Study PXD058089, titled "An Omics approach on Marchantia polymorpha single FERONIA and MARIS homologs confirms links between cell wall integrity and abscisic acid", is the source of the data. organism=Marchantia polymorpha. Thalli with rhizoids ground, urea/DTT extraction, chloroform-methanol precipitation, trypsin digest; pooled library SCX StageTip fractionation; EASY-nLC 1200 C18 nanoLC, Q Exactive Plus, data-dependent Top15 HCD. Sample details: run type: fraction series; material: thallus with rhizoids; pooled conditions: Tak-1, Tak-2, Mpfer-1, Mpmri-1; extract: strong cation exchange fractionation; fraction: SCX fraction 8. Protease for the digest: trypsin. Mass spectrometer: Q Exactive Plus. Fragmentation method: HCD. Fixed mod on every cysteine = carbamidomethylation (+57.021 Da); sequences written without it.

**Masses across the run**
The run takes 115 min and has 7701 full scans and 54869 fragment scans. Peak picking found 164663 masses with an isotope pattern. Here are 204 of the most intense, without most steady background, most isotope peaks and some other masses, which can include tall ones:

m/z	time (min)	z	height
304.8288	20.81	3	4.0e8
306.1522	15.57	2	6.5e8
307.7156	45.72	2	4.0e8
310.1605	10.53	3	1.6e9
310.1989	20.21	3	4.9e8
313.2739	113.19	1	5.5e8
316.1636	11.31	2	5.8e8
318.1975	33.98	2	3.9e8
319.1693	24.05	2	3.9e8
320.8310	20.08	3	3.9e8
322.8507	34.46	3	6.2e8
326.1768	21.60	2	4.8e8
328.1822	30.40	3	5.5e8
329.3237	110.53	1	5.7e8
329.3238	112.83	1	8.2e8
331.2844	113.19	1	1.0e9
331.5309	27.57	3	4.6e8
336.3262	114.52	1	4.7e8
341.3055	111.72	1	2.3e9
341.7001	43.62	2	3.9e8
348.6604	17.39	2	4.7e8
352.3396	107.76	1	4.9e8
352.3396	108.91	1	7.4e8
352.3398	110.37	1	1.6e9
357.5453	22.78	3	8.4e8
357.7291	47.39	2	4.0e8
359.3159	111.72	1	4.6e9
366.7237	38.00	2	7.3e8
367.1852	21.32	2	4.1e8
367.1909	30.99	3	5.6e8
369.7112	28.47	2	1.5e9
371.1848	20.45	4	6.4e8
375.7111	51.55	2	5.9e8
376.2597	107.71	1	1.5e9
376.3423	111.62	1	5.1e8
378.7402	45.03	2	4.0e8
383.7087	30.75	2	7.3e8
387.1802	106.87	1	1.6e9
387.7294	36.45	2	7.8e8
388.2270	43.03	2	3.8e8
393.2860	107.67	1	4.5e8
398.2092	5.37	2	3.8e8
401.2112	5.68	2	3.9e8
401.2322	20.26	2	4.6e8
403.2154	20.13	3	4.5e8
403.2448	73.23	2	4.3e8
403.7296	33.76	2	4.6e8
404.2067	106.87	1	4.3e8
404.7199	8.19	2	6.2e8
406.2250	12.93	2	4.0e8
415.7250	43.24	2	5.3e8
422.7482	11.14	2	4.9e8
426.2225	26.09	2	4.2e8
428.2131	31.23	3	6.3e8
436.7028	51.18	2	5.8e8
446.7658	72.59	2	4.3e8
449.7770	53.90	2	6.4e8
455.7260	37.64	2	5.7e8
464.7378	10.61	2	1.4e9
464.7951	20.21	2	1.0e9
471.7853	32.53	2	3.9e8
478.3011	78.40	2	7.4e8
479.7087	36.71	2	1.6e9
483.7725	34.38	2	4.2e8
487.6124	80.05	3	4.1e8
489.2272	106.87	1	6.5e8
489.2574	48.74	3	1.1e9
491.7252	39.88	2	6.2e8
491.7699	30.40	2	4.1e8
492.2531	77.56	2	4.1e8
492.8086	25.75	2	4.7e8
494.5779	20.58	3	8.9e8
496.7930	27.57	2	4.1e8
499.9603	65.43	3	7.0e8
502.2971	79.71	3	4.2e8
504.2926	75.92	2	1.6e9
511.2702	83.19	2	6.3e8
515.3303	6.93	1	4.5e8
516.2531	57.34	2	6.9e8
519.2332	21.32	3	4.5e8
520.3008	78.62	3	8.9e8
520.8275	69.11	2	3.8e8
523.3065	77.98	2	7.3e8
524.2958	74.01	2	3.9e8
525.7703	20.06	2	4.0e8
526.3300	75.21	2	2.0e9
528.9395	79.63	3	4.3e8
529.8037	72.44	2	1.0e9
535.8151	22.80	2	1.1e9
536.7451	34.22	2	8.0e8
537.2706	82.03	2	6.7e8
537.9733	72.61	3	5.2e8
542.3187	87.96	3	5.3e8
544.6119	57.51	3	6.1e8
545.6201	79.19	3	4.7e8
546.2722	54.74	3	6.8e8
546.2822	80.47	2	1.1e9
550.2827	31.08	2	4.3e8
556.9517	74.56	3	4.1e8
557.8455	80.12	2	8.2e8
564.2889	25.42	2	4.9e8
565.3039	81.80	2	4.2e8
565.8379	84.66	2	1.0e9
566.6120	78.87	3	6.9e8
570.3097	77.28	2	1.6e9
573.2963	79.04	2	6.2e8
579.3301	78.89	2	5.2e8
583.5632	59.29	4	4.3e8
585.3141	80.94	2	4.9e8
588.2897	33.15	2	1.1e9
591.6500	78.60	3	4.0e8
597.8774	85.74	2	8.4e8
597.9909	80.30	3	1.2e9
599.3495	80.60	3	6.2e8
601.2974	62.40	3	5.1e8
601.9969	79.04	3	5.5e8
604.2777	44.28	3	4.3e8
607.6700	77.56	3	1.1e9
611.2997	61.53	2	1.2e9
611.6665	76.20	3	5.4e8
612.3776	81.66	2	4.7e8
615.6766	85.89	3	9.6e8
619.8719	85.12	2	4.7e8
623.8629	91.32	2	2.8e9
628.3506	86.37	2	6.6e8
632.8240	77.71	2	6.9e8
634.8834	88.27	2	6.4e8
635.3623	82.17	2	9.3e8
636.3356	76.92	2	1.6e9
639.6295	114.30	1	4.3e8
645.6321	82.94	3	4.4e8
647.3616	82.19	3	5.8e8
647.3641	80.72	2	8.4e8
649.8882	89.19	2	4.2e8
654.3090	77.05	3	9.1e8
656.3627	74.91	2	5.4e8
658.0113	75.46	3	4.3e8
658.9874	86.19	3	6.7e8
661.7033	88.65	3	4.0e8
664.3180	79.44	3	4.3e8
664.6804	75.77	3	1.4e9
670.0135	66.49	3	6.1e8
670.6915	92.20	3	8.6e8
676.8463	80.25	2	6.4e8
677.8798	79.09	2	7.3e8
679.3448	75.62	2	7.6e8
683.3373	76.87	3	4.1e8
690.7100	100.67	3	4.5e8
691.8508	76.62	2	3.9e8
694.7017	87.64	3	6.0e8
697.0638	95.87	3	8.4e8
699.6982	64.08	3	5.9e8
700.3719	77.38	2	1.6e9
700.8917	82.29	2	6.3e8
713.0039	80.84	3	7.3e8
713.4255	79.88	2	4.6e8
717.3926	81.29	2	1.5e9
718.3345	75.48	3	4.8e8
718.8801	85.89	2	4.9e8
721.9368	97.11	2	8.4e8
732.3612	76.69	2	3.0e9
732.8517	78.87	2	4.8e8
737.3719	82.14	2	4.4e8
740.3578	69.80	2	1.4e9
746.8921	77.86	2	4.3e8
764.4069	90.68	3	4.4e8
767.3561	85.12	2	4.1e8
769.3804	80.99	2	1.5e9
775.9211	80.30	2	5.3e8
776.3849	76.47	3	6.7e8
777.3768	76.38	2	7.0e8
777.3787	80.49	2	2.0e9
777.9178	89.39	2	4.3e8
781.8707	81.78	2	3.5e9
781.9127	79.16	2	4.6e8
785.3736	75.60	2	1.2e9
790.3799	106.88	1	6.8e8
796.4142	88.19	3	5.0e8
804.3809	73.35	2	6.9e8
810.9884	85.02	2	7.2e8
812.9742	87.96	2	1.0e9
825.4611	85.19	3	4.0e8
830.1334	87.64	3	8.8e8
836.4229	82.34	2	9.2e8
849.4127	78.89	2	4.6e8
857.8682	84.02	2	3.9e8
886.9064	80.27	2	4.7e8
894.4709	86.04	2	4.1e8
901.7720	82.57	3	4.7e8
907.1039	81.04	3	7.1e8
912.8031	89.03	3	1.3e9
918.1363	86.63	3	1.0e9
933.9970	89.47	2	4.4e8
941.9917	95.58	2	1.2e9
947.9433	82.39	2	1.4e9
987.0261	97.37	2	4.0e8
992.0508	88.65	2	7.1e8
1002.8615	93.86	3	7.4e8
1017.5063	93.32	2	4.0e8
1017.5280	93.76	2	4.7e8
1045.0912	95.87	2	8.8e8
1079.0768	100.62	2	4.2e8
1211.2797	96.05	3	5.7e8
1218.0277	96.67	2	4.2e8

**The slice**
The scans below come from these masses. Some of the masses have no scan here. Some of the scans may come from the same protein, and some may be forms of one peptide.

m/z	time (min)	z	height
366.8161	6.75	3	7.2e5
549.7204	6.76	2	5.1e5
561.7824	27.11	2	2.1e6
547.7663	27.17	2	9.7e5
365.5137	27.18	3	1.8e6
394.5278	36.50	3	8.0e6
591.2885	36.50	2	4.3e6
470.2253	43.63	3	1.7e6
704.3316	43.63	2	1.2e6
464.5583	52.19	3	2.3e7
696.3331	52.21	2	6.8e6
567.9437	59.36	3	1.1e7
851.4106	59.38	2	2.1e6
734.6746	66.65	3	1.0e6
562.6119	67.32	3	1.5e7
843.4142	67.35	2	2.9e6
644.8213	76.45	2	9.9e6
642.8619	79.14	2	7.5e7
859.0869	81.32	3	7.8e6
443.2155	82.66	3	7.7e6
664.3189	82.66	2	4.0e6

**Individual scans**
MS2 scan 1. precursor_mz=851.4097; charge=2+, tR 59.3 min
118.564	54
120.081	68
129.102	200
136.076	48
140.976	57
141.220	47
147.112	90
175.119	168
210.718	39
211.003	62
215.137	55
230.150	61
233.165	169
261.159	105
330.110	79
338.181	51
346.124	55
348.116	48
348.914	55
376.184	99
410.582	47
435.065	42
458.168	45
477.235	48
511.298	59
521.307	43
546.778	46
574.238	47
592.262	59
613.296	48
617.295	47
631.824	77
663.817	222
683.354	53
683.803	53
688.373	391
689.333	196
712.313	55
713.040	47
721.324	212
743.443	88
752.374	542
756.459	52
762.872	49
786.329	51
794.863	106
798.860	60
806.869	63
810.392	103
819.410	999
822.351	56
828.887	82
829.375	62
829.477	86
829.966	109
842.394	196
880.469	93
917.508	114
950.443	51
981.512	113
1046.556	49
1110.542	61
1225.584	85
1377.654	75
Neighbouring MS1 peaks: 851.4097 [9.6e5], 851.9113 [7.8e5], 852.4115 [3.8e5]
Likeliest peptide: LFDTDETKPGM(ox)IYR
Match confidence: very strong
Could also be: -
Identified fragments: y1 at 175.119, y2 at 338.181, y6 at 752.374, y7 at 880.469, y8 at 981.512, y9 at 1110.542, y10 at 1225.584, y10++ at 613.296, y11++ at 663.817, y12++ at 721.324, y13++ at 794.863, b2 at 261.159, b3 at 376.184, b4 at 477.235, b5 at 592.262, b7 at 822.351, b8 at 950.443, y6-CH4SO at 688.373, y9-CH4SO at 1046.556, y9-H2O++ at 546.778, y11-CH4SO++ at 631.824, y12-CH4SO at 1377.654, y12-CH4SO++ at 689.333, y13-CH4SO++ at 762.872, a2 at 233.165, precursor-CH4SO++ at 819.410, precursor-H2O++ at 842.394, internal TDE at 346.124, F immonium at 120.081, Y immonium at 136.076

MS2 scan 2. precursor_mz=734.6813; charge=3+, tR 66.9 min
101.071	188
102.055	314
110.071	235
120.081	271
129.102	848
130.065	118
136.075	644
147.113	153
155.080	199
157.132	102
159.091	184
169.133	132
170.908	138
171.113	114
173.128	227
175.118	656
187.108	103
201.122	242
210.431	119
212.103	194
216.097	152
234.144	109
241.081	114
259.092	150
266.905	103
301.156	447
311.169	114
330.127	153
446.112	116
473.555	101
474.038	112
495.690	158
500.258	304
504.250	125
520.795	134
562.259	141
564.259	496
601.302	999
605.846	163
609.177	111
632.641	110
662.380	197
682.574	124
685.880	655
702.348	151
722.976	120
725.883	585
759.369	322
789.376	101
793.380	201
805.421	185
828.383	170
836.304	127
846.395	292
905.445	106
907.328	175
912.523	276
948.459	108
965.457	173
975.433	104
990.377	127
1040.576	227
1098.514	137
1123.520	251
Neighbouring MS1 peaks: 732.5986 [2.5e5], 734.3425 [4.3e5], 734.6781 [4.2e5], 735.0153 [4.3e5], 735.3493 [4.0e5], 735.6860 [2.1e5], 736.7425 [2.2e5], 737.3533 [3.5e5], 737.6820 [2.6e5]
Likeliest peptide: KIYVWDYEEESGTPSNQR isolated at M+1
Match confidence: strong
Could also be: -
Identified fragments: y1 at 175.118, y4 at 504.250, y5 at 601.302, y5++ at 301.156, y6 at 702.348, y7 at 759.369, y8 at 846.395, y9 at 975.433, b6 at 805.421, y8-H2O at 828.383, Q immonium at 101.071, E immonium at 102.055, Y immonium at 136.075, W immonium at 159.091

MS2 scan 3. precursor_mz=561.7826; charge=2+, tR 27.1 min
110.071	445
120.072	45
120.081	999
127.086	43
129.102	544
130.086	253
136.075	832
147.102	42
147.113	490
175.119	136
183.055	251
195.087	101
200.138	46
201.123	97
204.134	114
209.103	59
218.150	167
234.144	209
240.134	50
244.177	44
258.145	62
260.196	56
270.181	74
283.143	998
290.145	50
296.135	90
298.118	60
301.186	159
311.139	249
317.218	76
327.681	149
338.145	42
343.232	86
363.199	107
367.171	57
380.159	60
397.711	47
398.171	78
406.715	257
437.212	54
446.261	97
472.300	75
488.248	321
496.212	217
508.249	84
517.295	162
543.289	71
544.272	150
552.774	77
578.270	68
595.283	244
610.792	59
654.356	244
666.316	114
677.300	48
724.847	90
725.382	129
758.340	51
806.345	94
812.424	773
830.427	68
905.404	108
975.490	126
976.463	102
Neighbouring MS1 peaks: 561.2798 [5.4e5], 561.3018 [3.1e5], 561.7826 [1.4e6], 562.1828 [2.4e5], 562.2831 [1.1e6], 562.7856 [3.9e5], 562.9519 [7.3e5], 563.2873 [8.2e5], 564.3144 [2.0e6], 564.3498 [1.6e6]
Likeliest peptide: FYSAHAEVAK
Match confidence: very strong
Could also be: -
Identified fragments: y1 at 147.113, y2 at 218.150, y3 at 317.218, y4 at 446.261, y5 at 517.295, y6 at 654.356, y6++ at 327.681, y7++ at 363.199, y8 at 812.424, y8++ at 406.715, y9 at 975.490, y9++ at 488.248, b2 at 311.139, b3 at 398.171, b6 at 677.300, b7 at 806.345, y1-H2O at 129.102, y1-NH3 at 130.086, y2-H2O at 200.138, y2-NH3 at 201.123, y8-H2O++ at 397.711, b3-H2O at 380.159, a2 at 283.143, precursor-H2O++ at 552.774, internal AH at 209.103, internal SAH at 296.135, internal HAE at 338.145, internal SAHA at 367.171, internal HAEV at 437.212, H immonium at 110.071, F immonium at 120.081, Y immonium at 136.075

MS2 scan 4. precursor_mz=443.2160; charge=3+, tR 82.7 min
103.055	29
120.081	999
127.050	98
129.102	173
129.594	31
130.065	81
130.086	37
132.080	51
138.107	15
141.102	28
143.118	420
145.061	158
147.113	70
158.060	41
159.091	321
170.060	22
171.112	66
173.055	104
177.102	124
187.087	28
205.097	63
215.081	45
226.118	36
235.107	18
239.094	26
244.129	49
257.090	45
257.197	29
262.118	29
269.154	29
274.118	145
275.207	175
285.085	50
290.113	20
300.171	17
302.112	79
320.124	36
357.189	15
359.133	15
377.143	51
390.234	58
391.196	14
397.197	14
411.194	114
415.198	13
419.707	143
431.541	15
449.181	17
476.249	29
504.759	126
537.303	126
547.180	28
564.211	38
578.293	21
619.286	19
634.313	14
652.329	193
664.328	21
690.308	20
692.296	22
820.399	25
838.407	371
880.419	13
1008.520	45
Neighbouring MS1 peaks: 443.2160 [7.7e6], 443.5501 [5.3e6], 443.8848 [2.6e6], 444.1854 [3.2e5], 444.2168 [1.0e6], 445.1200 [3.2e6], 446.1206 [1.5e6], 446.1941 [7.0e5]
Likeliest peptide: DGFGIWDFDKK
Match confidence: very strong
Could also be: -
Identified fragments: y1 at 147.113, y2 at 275.207, y2++ at 138.107, y3 at 390.234, y4 at 537.303, y4++ at 269.154, y5 at 652.329, y6 at 838.407, y6++ at 419.707, y7++ at 476.249, y8 at 1008.520, y8++ at 504.759, y9++ at 578.293, b2 at 173.055, b3 at 320.124, b4 at 377.143, y1-H2O at 129.102, y1-NH3 at 130.086, y2-H2O at 257.197, y2-NH3++ at 129.594, y5-H2O at 634.313, y6-H2O at 820.399, y6-NH3++ at 411.194, b3-H2O at 302.112, b4-H2O at 359.133, a2 at 145.061, internal GI-CO at 143.118, internal GI at 171.112, internal GF-CO at 177.102, internal GF at 205.097, internal DK at 244.129, internal GFG at 262.118, internal IW at 300.171, internal GIW at 357.189, internal FDK at 391.196, internal IWD at 415.198, internal WDF at 449.181, internal WDFD at 564.211, F immonium at 120.081, W immonium at 159.091

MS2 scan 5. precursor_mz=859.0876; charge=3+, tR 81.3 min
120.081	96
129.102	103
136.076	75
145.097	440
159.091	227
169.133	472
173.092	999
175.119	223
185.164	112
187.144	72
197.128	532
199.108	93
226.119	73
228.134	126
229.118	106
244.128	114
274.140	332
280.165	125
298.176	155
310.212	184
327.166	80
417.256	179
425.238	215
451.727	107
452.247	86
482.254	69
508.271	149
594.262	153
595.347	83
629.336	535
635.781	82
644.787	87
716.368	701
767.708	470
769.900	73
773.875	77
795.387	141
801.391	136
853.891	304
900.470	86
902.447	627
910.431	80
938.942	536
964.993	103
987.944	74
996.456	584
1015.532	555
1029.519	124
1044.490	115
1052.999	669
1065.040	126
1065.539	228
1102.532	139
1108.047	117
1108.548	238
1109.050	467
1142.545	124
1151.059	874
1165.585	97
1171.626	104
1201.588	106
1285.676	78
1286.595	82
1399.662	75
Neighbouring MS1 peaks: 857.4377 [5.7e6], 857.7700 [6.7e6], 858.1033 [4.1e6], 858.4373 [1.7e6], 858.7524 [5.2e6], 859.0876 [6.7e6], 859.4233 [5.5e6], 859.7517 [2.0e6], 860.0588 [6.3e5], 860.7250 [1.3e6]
Likeliest peptide: TATPVIDGICCTNGVLWSPDNKR isolated at M+1
Match confidence: very strong
Could also be: -
Identified fragments: y1 at 175.119, y3 at 417.256, y5 at 629.336, y6 at 716.368, y7 at 902.447, y7++ at 451.727, y8 at 1015.532, y8++ at 508.271, y10 at 1171.626, y11 at 1285.676, y13++ at 773.875, y14++ at 853.891, y15++ at 910.431, y16++ at 938.942, y17++ at 996.456, y18++ at 1052.999, y19++ at 1102.532, y20++ at 1151.059, y20+++ at 767.708, y21++ at 1201.588, y21+++ at 801.391, b2 at 173.092, b3 at 274.140, y17-NH3++ at 987.944, y18-NH3++ at 1044.490, y20-NH3++ at 1142.545, b5-H2O at 452.247, a2 at 145.097, internal PV-CO at 169.133, internal PV at 197.128, internal TP at 199.108, internal ID at 229.118, internal TPV-H2O at 280.165, internal TPV at 298.176, internal PVI at 310.212, internal PVID at 425.238, internal PVIDGI at 595.347, W immonium at 159.091

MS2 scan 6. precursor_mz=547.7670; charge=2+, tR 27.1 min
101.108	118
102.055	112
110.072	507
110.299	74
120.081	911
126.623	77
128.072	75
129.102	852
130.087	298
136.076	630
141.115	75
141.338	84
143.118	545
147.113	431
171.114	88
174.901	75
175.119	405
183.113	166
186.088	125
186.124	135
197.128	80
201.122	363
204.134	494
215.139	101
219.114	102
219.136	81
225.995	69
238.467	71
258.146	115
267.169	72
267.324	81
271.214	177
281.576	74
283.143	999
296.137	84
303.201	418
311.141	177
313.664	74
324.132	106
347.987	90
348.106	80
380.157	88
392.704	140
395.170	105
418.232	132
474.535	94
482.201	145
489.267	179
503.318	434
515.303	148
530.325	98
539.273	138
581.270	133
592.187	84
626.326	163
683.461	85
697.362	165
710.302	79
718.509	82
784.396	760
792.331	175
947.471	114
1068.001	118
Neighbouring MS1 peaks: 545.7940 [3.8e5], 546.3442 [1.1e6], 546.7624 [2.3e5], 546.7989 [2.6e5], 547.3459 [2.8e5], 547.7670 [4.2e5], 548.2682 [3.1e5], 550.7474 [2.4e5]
Likeliest peptide: FYSAHADVGK
Match confidence: very strong
Could also be: -
Identified fragments: y1 at 147.113, y2 at 204.134, y3 at 303.201, y4 at 418.232, y5 at 489.267, y6 at 626.326, y6++ at 313.664, y7 at 697.362, y8 at 784.396, y8++ at 392.704, b2 at 311.141, b7 at 792.331, y1-H2O at 129.102, y1-NH3 at 130.087, y2-H2O at 186.124, b3-H2O at 380.157, a2 at 283.143, internal SAH at 296.137, internal HAD at 324.132, internal AHAD at 395.170, K immonium at 101.108, H immonium at 110.072, F immonium at 120.081, Y immonium at 136.076

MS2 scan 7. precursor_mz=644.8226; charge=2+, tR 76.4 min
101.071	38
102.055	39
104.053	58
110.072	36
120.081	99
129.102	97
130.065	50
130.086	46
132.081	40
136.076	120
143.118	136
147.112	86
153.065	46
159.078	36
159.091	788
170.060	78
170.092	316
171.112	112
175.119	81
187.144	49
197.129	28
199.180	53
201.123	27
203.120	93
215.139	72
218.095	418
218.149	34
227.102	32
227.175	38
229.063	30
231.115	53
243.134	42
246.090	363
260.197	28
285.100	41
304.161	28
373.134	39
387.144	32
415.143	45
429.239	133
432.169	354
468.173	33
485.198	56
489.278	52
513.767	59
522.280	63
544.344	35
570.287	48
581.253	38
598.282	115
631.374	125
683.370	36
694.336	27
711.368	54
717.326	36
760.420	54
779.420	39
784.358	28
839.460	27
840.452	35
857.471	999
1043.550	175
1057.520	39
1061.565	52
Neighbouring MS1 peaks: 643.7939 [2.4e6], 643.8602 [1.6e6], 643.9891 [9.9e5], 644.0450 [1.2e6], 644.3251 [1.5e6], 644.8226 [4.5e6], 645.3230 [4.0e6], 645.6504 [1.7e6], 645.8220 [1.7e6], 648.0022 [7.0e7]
Likeliest peptide: NMWPESGNILK
Match confidence: very strong
Could also be: -
Identified fragments: y1 at 147.112, y2 at 260.197, y5 at 544.344, y6 at 631.374, y7 at 760.420, y8 at 857.471, y8++ at 429.239, y9 at 1043.550, y9++ at 522.280, b2 at 246.090, b3 at 432.169, y1-H2O at 129.102, y1-NH3 at 130.086, y8-H2O at 839.460, y8-NH3 at 840.452, y9-NH3++ at 513.767, b2-NH3 at 229.063, b3-NH3 at 415.143, a2 at 218.095, internal IL-CO at 199.180, internal PE at 227.102, internal IL at 227.175, internal PESGN at 485.198, internal PESGNI at 598.282, E immonium at 102.055, M immonium at 104.053, W immonium at 159.091

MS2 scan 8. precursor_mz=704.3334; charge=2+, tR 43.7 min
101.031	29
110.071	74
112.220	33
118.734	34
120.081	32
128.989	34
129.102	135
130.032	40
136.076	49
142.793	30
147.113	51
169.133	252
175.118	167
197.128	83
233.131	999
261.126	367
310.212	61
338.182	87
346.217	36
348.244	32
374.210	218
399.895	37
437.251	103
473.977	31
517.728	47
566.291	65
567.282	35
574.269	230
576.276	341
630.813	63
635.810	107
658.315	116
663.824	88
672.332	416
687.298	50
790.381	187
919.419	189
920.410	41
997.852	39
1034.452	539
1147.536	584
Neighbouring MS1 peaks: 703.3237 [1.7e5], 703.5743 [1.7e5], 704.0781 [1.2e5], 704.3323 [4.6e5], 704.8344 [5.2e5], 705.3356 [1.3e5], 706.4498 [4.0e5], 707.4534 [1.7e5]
Likeliest peptide: M(ox)IIDESHEVYR
Match confidence: very strong
Could also be: -
Identified fragments: y1 at 175.118, y2 at 338.182, y3 at 437.251, y4 at 566.291, y6 at 790.381, y7 at 919.419, y8 at 1034.452, y8++ at 517.728, y9 at 1147.536, y9++ at 574.269, y10++ at 630.813, b2 at 261.126, b3 at 374.210, b2-CH4SO at 197.128, b3-CH4SO at 310.212, b6-H2O at 687.298, a2 at 233.131, a3 at 346.217, precursor-CH4SO++ at 672.332, H immonium at 110.071, Y immonium at 136.076

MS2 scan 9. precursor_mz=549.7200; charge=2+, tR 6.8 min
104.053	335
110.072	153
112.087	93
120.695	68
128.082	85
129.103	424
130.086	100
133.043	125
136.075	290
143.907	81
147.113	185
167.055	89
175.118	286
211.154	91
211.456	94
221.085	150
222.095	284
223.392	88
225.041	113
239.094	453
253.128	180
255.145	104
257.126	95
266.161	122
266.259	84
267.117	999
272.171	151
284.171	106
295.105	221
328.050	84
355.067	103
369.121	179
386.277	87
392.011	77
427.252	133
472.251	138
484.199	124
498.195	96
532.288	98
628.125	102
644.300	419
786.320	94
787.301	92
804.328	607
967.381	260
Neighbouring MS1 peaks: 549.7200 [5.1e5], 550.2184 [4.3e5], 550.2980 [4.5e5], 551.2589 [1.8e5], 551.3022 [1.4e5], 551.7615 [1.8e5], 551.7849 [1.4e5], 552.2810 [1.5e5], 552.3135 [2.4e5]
Likeliest peptide: MYCGDSTHK
Match confidence: very strong
Could also be: -
Identified fragments: y1 at 147.113, y2 at 284.171, y4 at 472.251, y6 at 644.300, y7 at 804.328, y8++ at 484.199, y1-H2O at 129.103, y1-NH3 at 130.086, y2-H2O at 266.161, y7-H2O at 786.320, y7-NH3 at 787.301, a2 at 267.117, M immonium at 104.053, H immonium at 110.072, C(cam) immonium at 133.043, Y immonium at 136.075

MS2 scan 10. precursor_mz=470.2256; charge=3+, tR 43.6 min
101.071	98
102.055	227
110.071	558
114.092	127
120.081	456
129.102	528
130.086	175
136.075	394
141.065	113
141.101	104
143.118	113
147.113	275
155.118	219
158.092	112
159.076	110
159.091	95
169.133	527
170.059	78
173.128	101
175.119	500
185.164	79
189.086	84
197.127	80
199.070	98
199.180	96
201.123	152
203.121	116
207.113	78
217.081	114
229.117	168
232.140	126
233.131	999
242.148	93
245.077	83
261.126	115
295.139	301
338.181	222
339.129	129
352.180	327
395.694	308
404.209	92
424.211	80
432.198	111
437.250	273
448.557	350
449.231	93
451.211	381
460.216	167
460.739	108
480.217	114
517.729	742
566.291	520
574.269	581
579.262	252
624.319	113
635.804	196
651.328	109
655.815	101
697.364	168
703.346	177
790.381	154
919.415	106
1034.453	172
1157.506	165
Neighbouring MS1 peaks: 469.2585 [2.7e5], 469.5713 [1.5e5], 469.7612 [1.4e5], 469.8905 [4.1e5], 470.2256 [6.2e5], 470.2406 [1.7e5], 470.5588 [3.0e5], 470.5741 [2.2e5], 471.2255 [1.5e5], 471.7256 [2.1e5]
Likeliest peptide: M(ox)IIDESHEVYR isolated at M+1
Match confidence: very strong
Could also be: -
Identified fragments: y1 at 175.119, y2 at 338.181, y3 at 437.250, y4 at 566.291, y5 at 703.346, y5++ at 352.180, y6 at 790.381, y6++ at 395.694, y7 at 919.415, y7++ at 460.216, y8 at 1034.453, y8++ at 517.729, y9++ at 574.269, b2 at 261.126, y1-NH3 at 158.092, y7-H2O++ at 451.211, b2-CH4SO at 197.127, a2 at 233.131, precursor-CH4SO+++ at 448.557, internal ES-CO at 189.086, internal ES-H2O at 199.070, internal ID-CO at 201.123, internal ES at 217.081, internal ID at 229.117, internal DE at 245.077, E immonium at 102.055, H immonium at 110.071, Y immonium at 136.075

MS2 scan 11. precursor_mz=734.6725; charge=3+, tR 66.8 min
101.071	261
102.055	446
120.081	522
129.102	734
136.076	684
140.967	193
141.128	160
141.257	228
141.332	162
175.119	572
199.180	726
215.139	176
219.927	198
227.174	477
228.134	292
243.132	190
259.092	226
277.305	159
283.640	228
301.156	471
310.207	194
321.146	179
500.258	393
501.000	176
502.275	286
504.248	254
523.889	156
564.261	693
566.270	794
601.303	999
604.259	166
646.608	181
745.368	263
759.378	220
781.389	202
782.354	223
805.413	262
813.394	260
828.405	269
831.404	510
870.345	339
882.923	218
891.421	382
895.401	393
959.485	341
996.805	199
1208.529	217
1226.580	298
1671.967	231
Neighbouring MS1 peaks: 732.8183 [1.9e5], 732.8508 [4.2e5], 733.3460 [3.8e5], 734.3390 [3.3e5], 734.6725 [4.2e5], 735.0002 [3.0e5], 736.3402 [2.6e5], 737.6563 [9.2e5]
Likeliest peptide: KIYVWDYEEESGTPSNQR isolated at M+1
Match confidence: strong
Could also be: -
Identified fragments: y1 at 175.119, y4 at 504.248, y5 at 601.303, y5++ at 301.156, y7 at 759.378, b6 at 805.413, b9 at 1226.580, y8-H2O at 828.405, Q immonium at 101.071, E immonium at 102.055, Y immonium at 136.076

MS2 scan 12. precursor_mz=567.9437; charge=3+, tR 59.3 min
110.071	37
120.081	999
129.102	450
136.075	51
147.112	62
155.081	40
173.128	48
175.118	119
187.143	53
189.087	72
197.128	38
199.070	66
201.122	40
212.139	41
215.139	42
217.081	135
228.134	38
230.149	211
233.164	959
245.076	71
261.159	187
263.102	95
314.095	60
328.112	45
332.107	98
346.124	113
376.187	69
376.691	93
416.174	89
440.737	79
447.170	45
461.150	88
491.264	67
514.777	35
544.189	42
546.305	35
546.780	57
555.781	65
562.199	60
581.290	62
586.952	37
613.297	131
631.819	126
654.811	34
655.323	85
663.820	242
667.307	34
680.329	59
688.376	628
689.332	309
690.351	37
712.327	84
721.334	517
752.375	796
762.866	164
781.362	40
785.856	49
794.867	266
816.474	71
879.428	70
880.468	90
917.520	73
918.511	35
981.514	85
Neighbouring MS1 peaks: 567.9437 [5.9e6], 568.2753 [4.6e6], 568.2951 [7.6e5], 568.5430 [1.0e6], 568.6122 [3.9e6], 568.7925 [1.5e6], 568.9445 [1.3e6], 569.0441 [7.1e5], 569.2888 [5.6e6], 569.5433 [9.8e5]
Same neutral mass as scan 1, at another charge and at about the same time. Recurring here: scan 1's y1, y6, y7, y8, y10++, y11++, y12++ and y13++.
Likeliest peptide: LFDTDETKPGM(ox)IYR
Match confidence: very strong
Could also be: -
Identified fragments: y1 at 175.118, y5 at 655.323, y6 at 752.375, y6++ at 376.691, y7 at 880.468, y7++ at 440.737, y8 at 981.514, y8++ at 491.264, y9++ at 555.781, y10++ at 613.297, y11++ at 663.820, y12++ at 721.334, y13++ at 794.867, b2 at 261.159, b3 at 376.187, y6-CH4SO at 688.376, y7-CH4SO at 816.474, y8-CH4SO at 917.520, y9-H2O++ at 546.780, y11-CH4SO++ at 631.819, y11-H2O++ at 654.811, y12-CH4SO++ at 689.332, y12-H2O++ at 712.327, y13-CH4SO++ at 762.866, y13-H2O++ at 785.856, a2 at 233.164, internal PG at 155.081, internal DT-CO at 189.087, internal DT-H2O at 199.070, internal TK-H2O at 212.139, internal DT at 217.081, internal TK at 230.149, internal DE at 245.076, internal FD at 263.102, internal DTD-H2O at 314.095, internal TDE-H2O at 328.112, internal DTD at 332.107, internal TDE at 346.124, internal TDET at 447.170, internal DTDE at 461.150, F immonium at 120.081, Y immonium at 136.075

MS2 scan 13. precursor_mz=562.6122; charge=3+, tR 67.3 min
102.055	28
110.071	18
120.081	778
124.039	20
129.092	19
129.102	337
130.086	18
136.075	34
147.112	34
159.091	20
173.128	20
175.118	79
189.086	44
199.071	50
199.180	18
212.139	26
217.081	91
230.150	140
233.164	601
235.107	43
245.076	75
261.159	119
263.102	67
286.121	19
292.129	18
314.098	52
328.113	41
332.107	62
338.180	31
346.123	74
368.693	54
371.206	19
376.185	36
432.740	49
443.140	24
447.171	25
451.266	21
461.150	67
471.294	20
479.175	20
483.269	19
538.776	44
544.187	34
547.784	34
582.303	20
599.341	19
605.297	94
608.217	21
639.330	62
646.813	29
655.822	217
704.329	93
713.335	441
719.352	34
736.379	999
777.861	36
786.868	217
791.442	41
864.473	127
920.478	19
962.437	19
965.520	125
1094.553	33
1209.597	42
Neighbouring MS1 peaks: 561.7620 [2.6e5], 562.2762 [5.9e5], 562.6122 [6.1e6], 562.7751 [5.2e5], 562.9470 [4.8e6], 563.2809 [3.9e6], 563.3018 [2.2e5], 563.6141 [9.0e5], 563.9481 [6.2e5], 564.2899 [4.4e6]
Against scan 1, this peptide measures about 15.99 Da lighter. Recurring here: that scan's b2, b3, y1 and y2. Moved by the same mass: scan 1's y6 to 736.379, y7 to 864.473, y8 to 965.520, y9 to 1094.553, y10 to 1209.597.
Likeliest peptide: LFDTDETKPGMIYR
Match confidence: very strong
Could also be: -
Identified fragments: y1 at 175.118, y2 at 338.180, y3 at 451.266, y4 at 582.303, y5 at 639.330, y6 at 736.379, y6++ at 368.693, y7 at 864.473, y7++ at 432.740, y8 at 965.520, y8++ at 483.269, y9 at 1094.553, y9++ at 547.784, y10 at 1209.597, y10++ at 605.297, y11++ at 655.822, y12++ at 713.335, y13++ at 786.868, b2 at 261.159, b3 at 376.185, y6-NH3 at 719.352, y9-H2O++ at 538.776, y11-H2O++ at 646.813, y12-H2O++ at 704.329, y13-H2O++ at 777.861, a2 at 233.164, internal DT-CO at 189.086, internal DT-H2O at 199.071, internal TK-H2O at 212.139, internal DT at 217.081, internal TK at 230.150, internal FD-CO at 235.107, internal DE at 245.076, internal FD at 263.102, internal PGM at 286.121, internal DTD-H2O at 314.098, internal TDE-H2O at 328.113, internal DTD at 332.107, internal TDE at 346.123, internal TDET at 447.171, internal DTDE at 461.150, internal FDTD at 479.175, E immonium at 102.055, F immonium at 120.081, Y immonium at 136.075

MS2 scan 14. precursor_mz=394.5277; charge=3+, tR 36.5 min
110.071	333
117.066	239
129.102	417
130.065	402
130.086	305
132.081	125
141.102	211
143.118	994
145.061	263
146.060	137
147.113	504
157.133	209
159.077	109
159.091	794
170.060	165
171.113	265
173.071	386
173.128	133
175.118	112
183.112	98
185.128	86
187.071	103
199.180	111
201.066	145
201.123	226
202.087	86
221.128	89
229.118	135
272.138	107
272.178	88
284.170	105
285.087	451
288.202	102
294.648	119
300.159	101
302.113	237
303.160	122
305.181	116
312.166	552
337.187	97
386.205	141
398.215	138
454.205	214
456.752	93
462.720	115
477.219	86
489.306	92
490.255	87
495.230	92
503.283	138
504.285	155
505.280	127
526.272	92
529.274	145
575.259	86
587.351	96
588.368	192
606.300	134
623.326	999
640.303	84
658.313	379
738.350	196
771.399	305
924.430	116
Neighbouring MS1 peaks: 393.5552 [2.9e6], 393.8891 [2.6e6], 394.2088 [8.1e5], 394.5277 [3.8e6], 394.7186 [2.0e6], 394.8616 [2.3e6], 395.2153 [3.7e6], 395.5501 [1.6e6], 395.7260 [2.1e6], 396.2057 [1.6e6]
Likeliest peptide: SGIWDPQNHK
Match confidence: very strong
Could also be: -
Identified fragments: y1 at 147.113, y2 at 284.170, y3 at 398.215, y4 at 526.272, y5 at 623.326, y5++ at 312.166, y6 at 738.350, y7 at 924.430, y7++ at 462.720, b2 at 145.061, y1-H2O at 129.102, y1-NH3 at 130.086, y5-NH3 at 606.300, y7-NH3++ at 454.205, a2 at 117.066, internal PQNH at 477.219, H immonium at 110.071, W immonium at 159.091

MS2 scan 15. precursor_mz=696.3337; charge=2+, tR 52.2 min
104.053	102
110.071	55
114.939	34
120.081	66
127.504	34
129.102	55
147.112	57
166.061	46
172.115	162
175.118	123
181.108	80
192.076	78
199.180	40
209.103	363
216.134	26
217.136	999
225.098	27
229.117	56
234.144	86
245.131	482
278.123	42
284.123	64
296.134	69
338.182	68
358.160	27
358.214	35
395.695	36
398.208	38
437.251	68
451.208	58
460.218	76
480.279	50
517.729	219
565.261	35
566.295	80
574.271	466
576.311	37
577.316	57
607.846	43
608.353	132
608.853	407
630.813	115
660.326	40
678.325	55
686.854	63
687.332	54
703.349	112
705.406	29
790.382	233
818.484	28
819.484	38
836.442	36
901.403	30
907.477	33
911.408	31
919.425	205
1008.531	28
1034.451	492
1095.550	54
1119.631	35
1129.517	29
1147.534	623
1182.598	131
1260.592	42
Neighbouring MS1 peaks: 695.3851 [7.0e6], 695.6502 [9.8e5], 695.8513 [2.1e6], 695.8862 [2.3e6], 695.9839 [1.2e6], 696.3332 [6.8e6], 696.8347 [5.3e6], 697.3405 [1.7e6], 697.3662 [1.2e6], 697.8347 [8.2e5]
Compared with scan 8, the neutral mass is about 16.00 Da lighter. Shared peaks include that scan's y4, y6, y7, y8, y8++, y9, y9++ and y10++. Moved by the same mass: that scan's b2 to 245.131, b3 to 358.214.
Likeliest peptide: MIIDESHEVYR
Match confidence: very strong
Could also be: -
Identified fragments: y1 at 175.118, y2 at 338.182, y3 at 437.251, y4 at 566.295, y5 at 703.349, y6 at 790.382, y6++ at 395.695, y7 at 919.425, y7++ at 460.218, y8 at 1034.451, y8++ at 517.729, y9 at 1147.534, y9++ at 574.271, y10++ at 630.813, b2 at 245.131, b3 at 358.214, y7-H2O++ at 451.208, y9-H2O at 1129.517, y9-H2O++ at 565.261, a2 at 217.136, precursor-H2O++ at 687.332, internal SH at 225.098, internal ID at 229.117, internal IDE at 358.160, M immonium at 104.053, H immonium at 110.071
Likely interfering peptide: AHSSTAGIADFVSK (2+), giving y1 at 147.112, b2 at 209.103, y2 at 234.144, b3 at 296.134, y4 at 480.279, y10 at 1008.531, y12 at 1182.598

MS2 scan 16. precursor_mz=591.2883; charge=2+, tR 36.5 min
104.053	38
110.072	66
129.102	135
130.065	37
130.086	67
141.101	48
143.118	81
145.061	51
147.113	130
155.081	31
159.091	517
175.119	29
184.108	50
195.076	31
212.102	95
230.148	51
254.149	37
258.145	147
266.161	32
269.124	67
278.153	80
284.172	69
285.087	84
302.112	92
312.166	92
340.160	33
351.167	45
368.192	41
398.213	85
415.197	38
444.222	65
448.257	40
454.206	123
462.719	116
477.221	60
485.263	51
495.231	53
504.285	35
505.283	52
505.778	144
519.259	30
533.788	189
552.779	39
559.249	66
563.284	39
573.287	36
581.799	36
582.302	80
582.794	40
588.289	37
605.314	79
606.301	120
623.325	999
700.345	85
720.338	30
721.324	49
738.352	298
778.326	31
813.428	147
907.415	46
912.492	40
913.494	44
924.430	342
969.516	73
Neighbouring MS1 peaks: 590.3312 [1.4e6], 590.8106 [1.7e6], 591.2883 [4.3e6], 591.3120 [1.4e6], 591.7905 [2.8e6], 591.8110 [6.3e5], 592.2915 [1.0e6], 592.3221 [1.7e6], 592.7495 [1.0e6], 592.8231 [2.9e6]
The same neutral mass as scan 14, at another charge and at about the same time. The peaks in common include that scan's y1, y2, y3, y5, y5++, y6, y7 and y7++.
Likeliest peptide: SGIWDPQNHK
Match confidence: very strong
Could also be: -
Identified fragments: y1 at 147.113, y2 at 284.172, y3 at 398.213, y5 at 623.325, y5++ at 312.166, y6 at 738.352, y7 at 924.430, y7++ at 462.719, y8++ at 519.259, b2 at 145.061, b3 at 258.145, b4 at 444.222, b5 at 559.249, y1-H2O at 129.102, y1-NH3 at 130.086, y2-H2O at 266.161, y5-NH3 at 606.301, y6-H2O at 720.338, y6-NH3 at 721.324, y7-NH3++ at 454.206, a3 at 230.148, internal WD at 302.112, internal PQN at 340.160, internal IWD at 415.197, internal PQNH at 477.221, H immonium at 110.072, W immonium at 159.091

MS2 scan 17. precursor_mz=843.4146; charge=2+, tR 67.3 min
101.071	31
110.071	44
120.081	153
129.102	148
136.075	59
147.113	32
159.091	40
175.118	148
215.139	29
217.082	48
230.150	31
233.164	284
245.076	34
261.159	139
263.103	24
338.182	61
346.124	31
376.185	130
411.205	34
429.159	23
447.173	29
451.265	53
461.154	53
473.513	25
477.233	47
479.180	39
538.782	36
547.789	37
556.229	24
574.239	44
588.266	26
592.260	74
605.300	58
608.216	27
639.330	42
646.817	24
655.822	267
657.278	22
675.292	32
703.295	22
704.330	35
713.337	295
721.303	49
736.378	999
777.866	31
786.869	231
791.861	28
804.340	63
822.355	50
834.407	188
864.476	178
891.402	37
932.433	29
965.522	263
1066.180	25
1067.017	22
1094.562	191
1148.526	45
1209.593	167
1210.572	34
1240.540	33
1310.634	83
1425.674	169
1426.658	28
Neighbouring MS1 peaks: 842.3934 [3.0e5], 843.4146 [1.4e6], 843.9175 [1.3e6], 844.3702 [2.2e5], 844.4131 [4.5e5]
The same neutral mass as scan 13, in a different charge state and at about the same time. Shared peaks include that scan's y8, y9, y9++, y10, y10++, y11++, y12++ and y13++.
Likeliest peptide: LFDTDETKPGMIYR
Match confidence: very strong
Could also be: -
Identified fragments: y1 at 175.118, y2 at 338.182, y3 at 451.265, y5 at 639.330, y6 at 736.378, y7 at 864.476, y8 at 965.522, y9 at 1094.562, y9++ at 547.789, y10 at 1209.593, y10++ at 605.300, y11 at 1310.634, y11++ at 655.822, y12 at 1425.674, y12++ at 713.337, y13++ at 786.869, b2 at 261.159, b3 at 376.185, b4 at 477.233, b5 at 592.260, b6 at 721.303, b7 at 822.355, y9-H2O++ at 538.782, y11-H2O++ at 646.817, y12-H2O++ at 704.330, y13-H2O++ at 777.866, b6-H2O at 703.295, b7-H2O at 804.340, b8-H2O at 932.433, a2 at 233.164, precursor-H2O++ at 834.407, internal DT at 217.082, internal TK at 230.150, internal DE at 245.076, internal FD at 263.103, internal TDE at 346.124, internal TDET at 447.173, internal DTDE at 461.154, internal FDTD at 479.180, F immonium at 120.081, Y immonium at 136.075

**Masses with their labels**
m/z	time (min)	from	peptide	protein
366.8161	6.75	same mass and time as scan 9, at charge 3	MYCGDSTHK	SMP-30/Gluconolactonase/LRE-like region domain-containing protein (A0A176WNF5)
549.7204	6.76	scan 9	MYCGDSTHK	SMP-30/Gluconolactonase/LRE-like region domain-containing protein (A0A176WNF5)
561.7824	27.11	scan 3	FYSAHAEVAK	SMP-30/Gluconolactonase/LRE-like region domain-containing protein (A0A176WNF5)
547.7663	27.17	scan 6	FYSAHADVGK	a variant or close relative of SMP-30/Gluconolactonase/LRE-like region domain-containing protein (A0A176WNF5)
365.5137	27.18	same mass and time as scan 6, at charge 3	FYSAHADVGK	a variant or close relative of SMP-30/Gluconolactonase/LRE-like region domain-containing protein (A0A176WNF5)
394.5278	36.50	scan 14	SGIWDPQNHK	SMP-30/Gluconolactonase/LRE-like region domain-containing protein (A0A176WNF5)
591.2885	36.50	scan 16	SGIWDPQNHK	SMP-30/Gluconolactonase/LRE-like region domain-containing protein (A0A176WNF5)
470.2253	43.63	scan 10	M(ox)IIDESHEVYR isolated at M+1	SMP-30/Gluconolactonase/LRE-like region domain-containing protein (A0A176WNF5)
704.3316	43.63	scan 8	M(ox)IIDESHEVYR	SMP-30/Gluconolactonase/LRE-like region domain-containing protein (A0A176WNF5)
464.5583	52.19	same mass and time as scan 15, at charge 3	MIIDESHEVYR	SMP-30/Gluconolactonase/LRE-like region domain-containing protein (A0A176WNF5)
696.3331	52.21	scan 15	MIIDESHEVYR	SMP-30/Gluconolactonase/LRE-like region domain-containing protein (A0A176WNF5)
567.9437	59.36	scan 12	LFDTDETKPGM(ox)IYR	SMP-30/Gluconolactonase/LRE-like region domain-containing protein (A0A176WNF5)
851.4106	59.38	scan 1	LFDTDETKPGM(ox)IYR	SMP-30/Gluconolactonase/LRE-like region domain-containing protein (A0A176WNF5)
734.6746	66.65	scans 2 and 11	KIYVWDYEEESGTPSNQR isolated at M+1	SMP-30/Gluconolactonase/LRE-like region domain-containing protein (A0A176WNF5)
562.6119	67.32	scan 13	LFDTDETKPGMIYR	SMP-30/Gluconolactonase/LRE-like region domain-containing protein (A0A176WNF5)
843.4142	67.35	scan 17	LFDTDETKPGMIYR	SMP-30/Gluconolactonase/LRE-like region domain-containing protein (A0A176WNF5)
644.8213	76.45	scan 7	NMWPESGNILK	SMP-30/Gluconolactonase/LRE-like region domain-containing protein (A0A176WNF5)
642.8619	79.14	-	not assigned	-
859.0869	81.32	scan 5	TATPVIDGICCTNGVLWSPDNKR isolated at M+1	SMP-30/Gluconolactonase/LRE-like region domain-containing protein (A0A176WNF5)
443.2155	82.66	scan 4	DGFGIWDFDKK	a variant or close relative of SMP-30/Gluconolactonase/LRE-like region domain-containing protein (A0A176WNF5)
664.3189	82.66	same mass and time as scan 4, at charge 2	DGFGIWDFDKK	a variant or close relative of SMP-30/Gluconolactonase/LRE-like region domain-containing protein (A0A176WNF5)

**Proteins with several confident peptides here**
- Scans 1, 2, 3, 4, 5, 6, 7, 8, 9, 10, 11, 12, 13, 14, 15, 16 and 17: 10 peptides of SMP-30/Gluconolactonase/LRE-like region domain-containing protein (AXG93_4034s1000, A0A176WNF5) or of its close relatives.